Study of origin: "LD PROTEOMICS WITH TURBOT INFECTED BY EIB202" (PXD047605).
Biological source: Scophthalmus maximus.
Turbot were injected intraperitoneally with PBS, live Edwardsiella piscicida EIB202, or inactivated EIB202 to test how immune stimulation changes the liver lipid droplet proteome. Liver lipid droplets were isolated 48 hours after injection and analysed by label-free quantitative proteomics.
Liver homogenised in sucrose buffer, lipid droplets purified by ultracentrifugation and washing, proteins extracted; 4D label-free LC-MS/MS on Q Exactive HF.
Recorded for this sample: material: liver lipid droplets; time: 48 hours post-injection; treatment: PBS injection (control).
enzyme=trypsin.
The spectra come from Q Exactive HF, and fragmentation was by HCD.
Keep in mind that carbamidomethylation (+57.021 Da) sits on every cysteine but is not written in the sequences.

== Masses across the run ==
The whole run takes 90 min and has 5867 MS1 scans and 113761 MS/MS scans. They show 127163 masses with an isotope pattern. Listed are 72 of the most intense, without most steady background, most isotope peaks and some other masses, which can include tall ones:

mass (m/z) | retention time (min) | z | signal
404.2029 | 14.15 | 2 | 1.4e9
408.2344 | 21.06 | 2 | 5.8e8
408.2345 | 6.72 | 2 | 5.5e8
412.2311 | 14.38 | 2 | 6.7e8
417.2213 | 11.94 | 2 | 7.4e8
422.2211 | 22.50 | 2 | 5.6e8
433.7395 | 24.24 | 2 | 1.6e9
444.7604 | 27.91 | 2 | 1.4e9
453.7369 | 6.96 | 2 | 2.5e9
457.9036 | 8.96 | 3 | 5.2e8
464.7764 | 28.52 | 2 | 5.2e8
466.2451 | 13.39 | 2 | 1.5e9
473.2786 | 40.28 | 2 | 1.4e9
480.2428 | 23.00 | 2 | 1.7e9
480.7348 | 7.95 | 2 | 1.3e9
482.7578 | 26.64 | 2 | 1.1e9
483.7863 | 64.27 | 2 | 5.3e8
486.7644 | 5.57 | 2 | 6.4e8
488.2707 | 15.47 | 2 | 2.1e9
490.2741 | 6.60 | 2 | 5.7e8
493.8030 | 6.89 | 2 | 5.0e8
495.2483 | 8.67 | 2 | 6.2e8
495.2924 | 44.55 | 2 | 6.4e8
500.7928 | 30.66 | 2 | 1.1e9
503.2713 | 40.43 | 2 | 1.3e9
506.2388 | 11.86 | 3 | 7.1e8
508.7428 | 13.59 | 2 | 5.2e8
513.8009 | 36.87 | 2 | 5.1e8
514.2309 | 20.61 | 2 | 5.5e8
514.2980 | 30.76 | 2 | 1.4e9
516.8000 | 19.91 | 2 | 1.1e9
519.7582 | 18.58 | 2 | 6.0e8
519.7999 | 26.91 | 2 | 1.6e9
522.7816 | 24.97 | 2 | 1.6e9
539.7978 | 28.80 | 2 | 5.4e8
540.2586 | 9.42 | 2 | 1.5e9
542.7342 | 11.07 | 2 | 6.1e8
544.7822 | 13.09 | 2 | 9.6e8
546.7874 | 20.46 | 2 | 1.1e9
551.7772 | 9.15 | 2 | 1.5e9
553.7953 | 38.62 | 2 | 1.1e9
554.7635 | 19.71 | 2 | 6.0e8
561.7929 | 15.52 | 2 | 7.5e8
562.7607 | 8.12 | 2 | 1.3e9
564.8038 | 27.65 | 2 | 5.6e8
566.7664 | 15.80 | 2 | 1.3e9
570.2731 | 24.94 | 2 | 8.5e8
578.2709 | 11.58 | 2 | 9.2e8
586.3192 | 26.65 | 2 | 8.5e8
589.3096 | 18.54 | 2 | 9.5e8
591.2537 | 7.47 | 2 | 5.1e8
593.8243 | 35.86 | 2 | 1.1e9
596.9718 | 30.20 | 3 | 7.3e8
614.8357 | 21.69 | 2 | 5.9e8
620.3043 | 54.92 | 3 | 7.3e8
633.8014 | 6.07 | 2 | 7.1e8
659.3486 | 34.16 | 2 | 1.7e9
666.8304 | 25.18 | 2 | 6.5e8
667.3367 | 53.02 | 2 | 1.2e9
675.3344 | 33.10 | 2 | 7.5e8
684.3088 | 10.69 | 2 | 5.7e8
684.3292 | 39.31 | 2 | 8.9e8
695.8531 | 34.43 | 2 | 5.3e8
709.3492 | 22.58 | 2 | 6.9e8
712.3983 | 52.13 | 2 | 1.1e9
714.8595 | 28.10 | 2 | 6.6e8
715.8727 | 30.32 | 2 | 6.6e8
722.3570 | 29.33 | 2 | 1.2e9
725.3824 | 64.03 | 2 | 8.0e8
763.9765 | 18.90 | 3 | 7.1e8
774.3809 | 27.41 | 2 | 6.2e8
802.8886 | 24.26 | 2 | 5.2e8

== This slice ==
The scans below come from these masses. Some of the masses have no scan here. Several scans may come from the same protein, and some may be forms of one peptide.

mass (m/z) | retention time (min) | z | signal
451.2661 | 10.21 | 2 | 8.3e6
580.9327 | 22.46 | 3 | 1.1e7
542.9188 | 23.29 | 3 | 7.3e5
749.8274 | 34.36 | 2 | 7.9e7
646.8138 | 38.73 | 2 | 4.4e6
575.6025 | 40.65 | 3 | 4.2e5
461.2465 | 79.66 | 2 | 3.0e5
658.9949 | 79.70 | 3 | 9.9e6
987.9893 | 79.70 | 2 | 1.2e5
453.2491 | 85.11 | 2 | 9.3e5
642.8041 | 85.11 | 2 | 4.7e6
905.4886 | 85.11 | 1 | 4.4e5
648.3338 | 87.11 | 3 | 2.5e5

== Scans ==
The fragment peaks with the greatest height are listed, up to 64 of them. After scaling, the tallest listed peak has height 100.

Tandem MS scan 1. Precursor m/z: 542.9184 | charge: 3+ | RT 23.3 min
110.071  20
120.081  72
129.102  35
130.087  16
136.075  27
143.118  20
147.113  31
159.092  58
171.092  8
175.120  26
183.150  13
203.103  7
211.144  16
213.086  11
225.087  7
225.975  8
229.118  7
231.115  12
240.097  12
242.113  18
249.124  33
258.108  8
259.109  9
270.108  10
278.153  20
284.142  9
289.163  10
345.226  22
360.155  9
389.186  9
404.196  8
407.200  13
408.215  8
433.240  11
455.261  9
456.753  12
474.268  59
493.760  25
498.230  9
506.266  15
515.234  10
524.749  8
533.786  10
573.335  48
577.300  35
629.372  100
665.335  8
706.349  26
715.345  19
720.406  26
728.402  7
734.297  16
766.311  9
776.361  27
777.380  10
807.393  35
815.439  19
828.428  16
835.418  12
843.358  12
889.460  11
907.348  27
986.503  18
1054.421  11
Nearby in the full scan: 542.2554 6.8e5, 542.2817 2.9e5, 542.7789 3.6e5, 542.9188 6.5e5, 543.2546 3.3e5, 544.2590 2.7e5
Possible identities:
- KDQGSM[Oxidation]EDFVEGLR, strong
From: Putative myosin light polypeptide 6-like (SMAX5B_014436, A0A2U9C0Z9)
Fragment matches: 175.12 -> y1 | 345.23 -> y3 | 474.27 -> y4 | 573.34 -> y5 | 720.41 -> y6 | 907.35 -> b8 | 1054.42 -> b9 | 498.23 -> b5-18 | 120.08 -> imm(F)

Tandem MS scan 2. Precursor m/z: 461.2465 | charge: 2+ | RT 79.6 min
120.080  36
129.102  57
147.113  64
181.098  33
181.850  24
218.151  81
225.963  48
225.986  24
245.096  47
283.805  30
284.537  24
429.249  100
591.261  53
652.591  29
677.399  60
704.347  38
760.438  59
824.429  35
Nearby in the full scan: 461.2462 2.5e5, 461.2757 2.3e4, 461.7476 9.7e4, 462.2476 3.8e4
Possible identities:
- PM[Oxidation]FQAIAK, very strong
From: Putative myosin light polypeptide 6-like (SMAX5B_014436, A0A2U9C0Z9)
Fragment matches: 147.11 -> y1 | 218.15 -> y2 | 677.40 -> y6 | 824.43 -> y7 | 245.10 -> b2 | 591.26 -> b5 | 704.35 -> b6 | 129.10 -> y1-18 | 760.44 -> y7-64 | 181.10 -> b2-64 | 429.25 -> precursor-64^2 | 120.08 -> imm(F)

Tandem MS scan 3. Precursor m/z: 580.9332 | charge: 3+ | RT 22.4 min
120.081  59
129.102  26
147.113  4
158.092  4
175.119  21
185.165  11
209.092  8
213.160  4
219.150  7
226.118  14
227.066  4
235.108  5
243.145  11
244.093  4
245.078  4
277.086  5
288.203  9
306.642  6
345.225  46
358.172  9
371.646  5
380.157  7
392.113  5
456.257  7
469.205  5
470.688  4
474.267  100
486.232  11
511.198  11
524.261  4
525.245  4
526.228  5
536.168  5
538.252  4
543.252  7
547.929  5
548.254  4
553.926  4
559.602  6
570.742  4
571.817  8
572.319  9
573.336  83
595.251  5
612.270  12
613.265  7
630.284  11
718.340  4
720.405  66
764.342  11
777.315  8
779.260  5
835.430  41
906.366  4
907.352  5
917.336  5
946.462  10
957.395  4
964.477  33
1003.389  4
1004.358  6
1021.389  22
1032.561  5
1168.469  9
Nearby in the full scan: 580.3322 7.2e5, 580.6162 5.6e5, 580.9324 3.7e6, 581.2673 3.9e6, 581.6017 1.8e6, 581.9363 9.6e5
Against scan 1, this peptide measures about 114.04 Da heavier. The peaks in common include that scan's y1, y3, y4, y5 and y6. Shifted by that mass: that scan's b8 to 1021.39 (b9 here).
Possible identities:
- NKDQGSM[Oxidation]EDFVEGLR, very strong
From: Putative myosin light polypeptide 6-like (SMAX5B_014436, A0A2U9C0Z9)
Fragment matches: 175.12 -> y1 | 288.20 -> y2 | 345.23 -> y3 | 474.27 -> y4 | 573.34 -> y5 | 720.41 -> y6 | 835.43 -> y7 | 964.48 -> y8 | 243.15 -> b2 | 358.17 -> b3 | 486.23 -> b4 | 543.25 -> b5 | 630.28 -> b6 | 777.32 -> b7 | 906.37 -> b8 | 1021.39 -> b9 | 511.20 -> b9^2 | 158.09 -> y1-17 | 456.26 -> y4-18 | 946.46 -> y8-18 | 226.12 -> b2-17 | 469.21 -> b4-17 | 235.11 -> b4-17^2 | 525.25 -> b5-18 | 526.23 -> b5-17 | 612.27 -> b6-18 | 306.64 -> b6-18^2 | 380.16 -> b7-18^2 | 957.40 -> b9-64 | 1004.36 -> b9-17 | 559.60 -> precursor-64^3 | 227.07 -> internal ED-18 | 244.09 -> internal DQ | 245.08 -> internal ED | 277.09 -> internal M[Oxidation]E | 392.11 -> internal M[Oxidation]ED | 120.08 -> imm(F)

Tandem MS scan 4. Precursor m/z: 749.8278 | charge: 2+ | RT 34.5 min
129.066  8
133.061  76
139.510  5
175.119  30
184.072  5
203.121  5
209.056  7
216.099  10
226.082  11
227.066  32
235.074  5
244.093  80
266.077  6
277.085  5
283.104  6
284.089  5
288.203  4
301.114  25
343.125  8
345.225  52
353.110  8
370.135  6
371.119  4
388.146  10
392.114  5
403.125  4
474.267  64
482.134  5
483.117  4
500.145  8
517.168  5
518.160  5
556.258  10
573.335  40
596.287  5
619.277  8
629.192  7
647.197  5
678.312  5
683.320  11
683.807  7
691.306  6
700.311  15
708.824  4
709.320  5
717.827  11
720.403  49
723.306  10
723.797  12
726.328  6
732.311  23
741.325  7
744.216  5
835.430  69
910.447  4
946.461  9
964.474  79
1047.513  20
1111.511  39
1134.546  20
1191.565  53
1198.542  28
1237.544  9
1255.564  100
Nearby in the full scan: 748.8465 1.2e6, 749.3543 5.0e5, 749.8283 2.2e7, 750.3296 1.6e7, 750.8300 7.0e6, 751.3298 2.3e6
Compared with scan 1, the neutral mass is about 128.09 Da lighter. Recurring here: that scan's y1, y3, y4, y5 and y6.
Possible identities:
- DQGSM[Oxidation]EDFVEGLR, very strong
From: Putative myosin light polypeptide 6-like (SMAX5B_014436, A0A2U9C0Z9)
Fragment matches: 175.12 -> y1 | 288.20 -> y2 | 345.23 -> y3 | 474.27 -> y4 | 573.34 -> y5 | 720.40 -> y6 | 835.43 -> y7 | 964.47 -> y8 | 1111.51 -> y9 | 556.26 -> y9^2 | 1198.54 -> y10 | 1255.56 -> y11 | 244.09 -> b2 | 301.11 -> b3 | 388.15 -> b4 | 946.46 -> y8-18 | 1047.51 -> y9-64 | 1134.55 -> y10-64 | 1191.57 -> y11-64 | 1237.54 -> y11-18 | 619.28 -> y11-18^2 | 683.81 -> y12-17^2 | 226.08 -> b2-18 | 227.07 -> b2-17 | 283.10 -> b3-18 | 284.09 -> b3-17 | 370.14 -> b4-18 | 371.12 -> b4-17 | 517.17 -> b5-18 | 518.16 -> b5-17 | 647.20 -> b6-17 | 216.10 -> a2 | 717.83 -> precursor-64^2 | 235.07 -> internal SM[Oxidation] | 277.09 -> internal M[Oxidation]E | 392.11 -> internal M[Oxidation]ED

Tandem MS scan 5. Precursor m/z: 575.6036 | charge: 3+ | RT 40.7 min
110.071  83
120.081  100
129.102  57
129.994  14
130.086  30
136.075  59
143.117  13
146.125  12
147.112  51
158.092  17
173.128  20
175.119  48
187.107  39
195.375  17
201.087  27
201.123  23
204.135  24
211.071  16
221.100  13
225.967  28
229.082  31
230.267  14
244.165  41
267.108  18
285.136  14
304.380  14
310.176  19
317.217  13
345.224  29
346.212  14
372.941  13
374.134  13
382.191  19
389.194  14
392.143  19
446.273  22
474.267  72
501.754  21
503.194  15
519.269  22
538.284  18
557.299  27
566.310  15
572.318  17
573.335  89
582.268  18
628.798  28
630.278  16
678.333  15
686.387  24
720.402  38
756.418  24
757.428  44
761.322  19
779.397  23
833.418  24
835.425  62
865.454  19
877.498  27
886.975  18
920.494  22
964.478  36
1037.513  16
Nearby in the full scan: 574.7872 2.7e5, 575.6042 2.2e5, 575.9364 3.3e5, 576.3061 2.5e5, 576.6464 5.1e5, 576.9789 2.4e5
Against scan 3, the neutral mass is about 15.99 Da lighter. Shared peaks include that scan's b6, y1, y3, y4, y5, y6, y7 and y8. Shifted by that mass, divided by the ion's charge: that scan's b7 to 761.32, b9^2 to 503.19.
Possible identities:
- NKDQGSMEDFVEGLR, very strong
From: Putative myosin light polypeptide 6-like (SMAX5B_014436, A0A2U9C0Z9)
Fragment matches: 175.12 -> y1 | 345.22 -> y3 | 474.27 -> y4 | 573.34 -> y5 | 720.40 -> y6 | 835.43 -> y7 | 964.48 -> y8 | 630.28 -> b6 | 761.32 -> b7 | 503.19 -> b9^2 | 158.09 -> y1-17 | 374.13 -> internal EDF-18 | 392.14 -> internal EDF | 120.08 -> imm(F)

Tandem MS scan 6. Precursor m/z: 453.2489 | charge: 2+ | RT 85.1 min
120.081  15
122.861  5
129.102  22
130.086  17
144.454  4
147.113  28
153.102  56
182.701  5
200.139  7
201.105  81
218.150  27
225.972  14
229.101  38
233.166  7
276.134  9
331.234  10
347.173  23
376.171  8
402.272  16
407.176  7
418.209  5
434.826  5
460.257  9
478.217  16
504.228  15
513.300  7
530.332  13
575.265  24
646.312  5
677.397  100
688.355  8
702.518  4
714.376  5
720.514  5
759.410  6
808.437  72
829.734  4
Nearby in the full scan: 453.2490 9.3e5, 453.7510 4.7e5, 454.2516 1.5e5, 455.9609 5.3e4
Relative to scan 2, this peptide measures about 16.00 Da lighter. The peaks in common include that scan's y1, y2 and y6. Shifted by that mass: that scan's b2 to 229.10, b5 to 575.27, b6 to 688.36, y7 to 808.44.
Possible identities:
- PMFQAIAK, very strong
From: Putative myosin light polypeptide 6-like (SMAX5B_014436, A0A2U9C0Z9)
Fragment matches: 147.11 -> y1 | 218.15 -> y2 | 331.23 -> y3 | 402.27 -> y4 | 530.33 -> y5 | 677.40 -> y6 | 808.44 -> y7 | 229.10 -> b2 | 376.17 -> b3 | 504.23 -> b4 | 575.27 -> b5 | 688.36 -> b6 | 129.10 -> y1-18 | 130.09 -> y1-17 | 200.14 -> y2-18 | 513.30 -> y5-17 | 201.11 -> a2 | 276.13 -> internal FQ | 347.17 -> internal FQA | 407.18 -> internal MFQ | 460.26 -> internal FQAI | 120.08 -> imm(F)

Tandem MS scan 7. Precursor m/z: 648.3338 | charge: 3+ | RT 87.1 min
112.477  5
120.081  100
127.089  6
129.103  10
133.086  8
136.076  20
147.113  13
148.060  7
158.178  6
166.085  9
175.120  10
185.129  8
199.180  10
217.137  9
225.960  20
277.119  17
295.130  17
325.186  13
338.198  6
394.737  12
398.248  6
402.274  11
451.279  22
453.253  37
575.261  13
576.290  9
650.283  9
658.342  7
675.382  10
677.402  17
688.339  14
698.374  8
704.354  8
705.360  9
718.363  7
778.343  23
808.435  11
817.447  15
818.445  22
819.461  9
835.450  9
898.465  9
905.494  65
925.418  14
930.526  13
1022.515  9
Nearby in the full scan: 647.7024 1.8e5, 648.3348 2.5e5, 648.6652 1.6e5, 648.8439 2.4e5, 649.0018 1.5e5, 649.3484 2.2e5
Against scan 6, the neutral mass is about 1037.50 Da heavier. Recurring here: scan 6's y1, y4, y6 and y7.
Possible identities:
- MLEFEQFLPMFQAIAK, very strong
From: Putative myosin light polypeptide 6-like (SMAX5B_014436, A0A2U9C0Z9)
Fragment matches: 147.11 -> y1 | 402.27 -> y4 | 677.40 -> y6 | 808.44 -> y7 | 905.49 -> y8 | 453.25 -> y8^2 | 650.28 -> b5 | 778.34 -> b6 | 925.42 -> b7 | 129.10 -> y1-18 | 217.14 -> a2 | 185.13 -> internal AI | 277.12 -> internal EF | 120.08 -> imm(F)

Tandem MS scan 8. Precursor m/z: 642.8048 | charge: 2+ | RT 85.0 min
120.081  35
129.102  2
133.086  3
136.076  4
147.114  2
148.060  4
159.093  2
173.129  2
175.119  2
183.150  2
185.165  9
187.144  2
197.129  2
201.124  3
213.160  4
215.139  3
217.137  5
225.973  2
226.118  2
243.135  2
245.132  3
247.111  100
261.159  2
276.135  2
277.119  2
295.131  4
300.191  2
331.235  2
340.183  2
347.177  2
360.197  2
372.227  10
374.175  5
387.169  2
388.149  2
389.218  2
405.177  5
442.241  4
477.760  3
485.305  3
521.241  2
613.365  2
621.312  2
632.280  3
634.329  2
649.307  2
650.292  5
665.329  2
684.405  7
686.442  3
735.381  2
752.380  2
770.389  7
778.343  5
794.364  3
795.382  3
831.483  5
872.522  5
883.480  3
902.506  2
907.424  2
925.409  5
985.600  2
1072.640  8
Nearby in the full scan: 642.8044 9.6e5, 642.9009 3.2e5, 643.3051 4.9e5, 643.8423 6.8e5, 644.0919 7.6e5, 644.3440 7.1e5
Against scan 7, this peptide measures about 658.38 Da lighter. Recurring here: that scan's b5, b6 and b7. Moved by the same mass: that scan's y8 to 247.11 (y2 here).
Possible identities:
- MLEFEQFLPM, very strong
From: Putative myosin light polypeptide 6-like (SMAX5B_014436, A0A2U9C0Z9)
Fragment matches: 247.11 -> y2 | 360.20 -> y3 | 245.13 -> b2 | 374.18 -> b3 | 521.24 -> b4 | 650.29 -> b5 | 778.34 -> b6 | 925.41 -> b7 | 632.28 -> b5-18 | 217.14 -> a2 | 215.14 -> internal LE-28 | 243.14 -> internal LE | 261.16 -> internal FL | 276.14 -> internal QF | 277.12 -> internal EF | 387.17 -> internal FEQ-18 | 389.22 -> internal QFL | 405.18 -> internal FEQ | 120.08 -> imm(F)

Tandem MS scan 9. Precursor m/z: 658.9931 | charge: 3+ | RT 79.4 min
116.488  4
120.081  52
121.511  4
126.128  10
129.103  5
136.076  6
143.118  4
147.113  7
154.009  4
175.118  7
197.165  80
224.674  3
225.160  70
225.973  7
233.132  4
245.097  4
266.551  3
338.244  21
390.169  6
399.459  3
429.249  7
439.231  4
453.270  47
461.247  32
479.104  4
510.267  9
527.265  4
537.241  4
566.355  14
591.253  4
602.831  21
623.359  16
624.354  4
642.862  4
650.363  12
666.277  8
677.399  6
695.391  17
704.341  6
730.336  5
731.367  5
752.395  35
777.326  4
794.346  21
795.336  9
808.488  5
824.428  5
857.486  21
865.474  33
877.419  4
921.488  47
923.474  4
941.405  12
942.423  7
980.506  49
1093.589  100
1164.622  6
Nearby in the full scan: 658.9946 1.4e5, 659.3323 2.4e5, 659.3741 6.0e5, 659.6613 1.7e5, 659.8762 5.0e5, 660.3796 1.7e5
Relative to scan 2, the neutral mass is about 1053.48 Da heavier. The peaks in common include that scan's y1, y6 and y7.
Possible identities:
- M[Oxidation]LEFEQFLPM[Oxidation]FQAIAK, very strong
From: Putative myosin light polypeptide 6-like (SMAX5B_014436, A0A2U9C0Z9)
Fragment matches: 147.11 -> y1 | 677.40 -> y6 | 824.43 -> y7 | 921.49 -> y8 | 461.25 -> y8^2 | 390.17 -> b3 | 537.24 -> b4 | 666.28 -> b5 | 794.35 -> b6 | 941.41 -> b7 | 129.10 -> y1-18 | 857.49 -> y8-64 | 429.25 -> y8-64^2 | 1164.62 -> y10-17 | 730.34 -> b6-64 | 233.13 -> a2 | 704.34 -> internal PM[Oxidation]FQAI | 120.08 -> imm(F)

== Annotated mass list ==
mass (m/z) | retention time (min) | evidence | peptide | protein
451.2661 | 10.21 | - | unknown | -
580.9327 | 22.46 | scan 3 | NKDQGSM[Oxidation]EDFVEGLR | Putative myosin light polypeptide 6-like (A0A2U9C0Z9)
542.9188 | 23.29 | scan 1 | KDQGSM[Oxidation]EDFVEGLR | Putative myosin light polypeptide 6-like (A0A2U9C0Z9)
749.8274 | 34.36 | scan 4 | DQGSM[Oxidation]EDFVEGLR | Putative myosin light polypeptide 6-like (A0A2U9C0Z9)
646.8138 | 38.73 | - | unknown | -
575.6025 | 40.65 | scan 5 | NKDQGSMEDFVEGLR | Putative myosin light polypeptide 6-like (A0A2U9C0Z9)
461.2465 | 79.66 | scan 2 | PM[Oxidation]FQAIAK | Putative myosin light polypeptide 6-like (A0A2U9C0Z9)
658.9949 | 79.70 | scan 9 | M[Oxidation]LEFEQFLPM[Oxidation]FQAIAK | Putative myosin light polypeptide 6-like (A0A2U9C0Z9)
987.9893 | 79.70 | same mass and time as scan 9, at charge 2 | M[Oxidation]LEFEQFLPM[Oxidation]FQAIAK | Putative myosin light polypeptide 6-like (A0A2U9C0Z9)
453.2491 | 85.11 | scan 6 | PMFQAIAK | Putative myosin light polypeptide 6-like (A0A2U9C0Z9)
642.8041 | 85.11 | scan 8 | MLEFEQFLPM | Putative myosin light polypeptide 6-like (A0A2U9C0Z9)
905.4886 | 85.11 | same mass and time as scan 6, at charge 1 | PMFQAIAK | Putative myosin light polypeptide 6-like (A0A2U9C0Z9)
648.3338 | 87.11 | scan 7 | MLEFEQFLPMFQAIAK | Putative myosin light polypeptide 6-like (A0A2U9C0Z9)

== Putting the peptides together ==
- Scans 1, 2, 3, 4, 5, 6, 7, 8 and 9: 6 peptides of Putative myosin light polypeptide 6-like (SMAX5B_014436, A0A2U9C0Z9). These scans cover residues 64-94 of its 151 residues.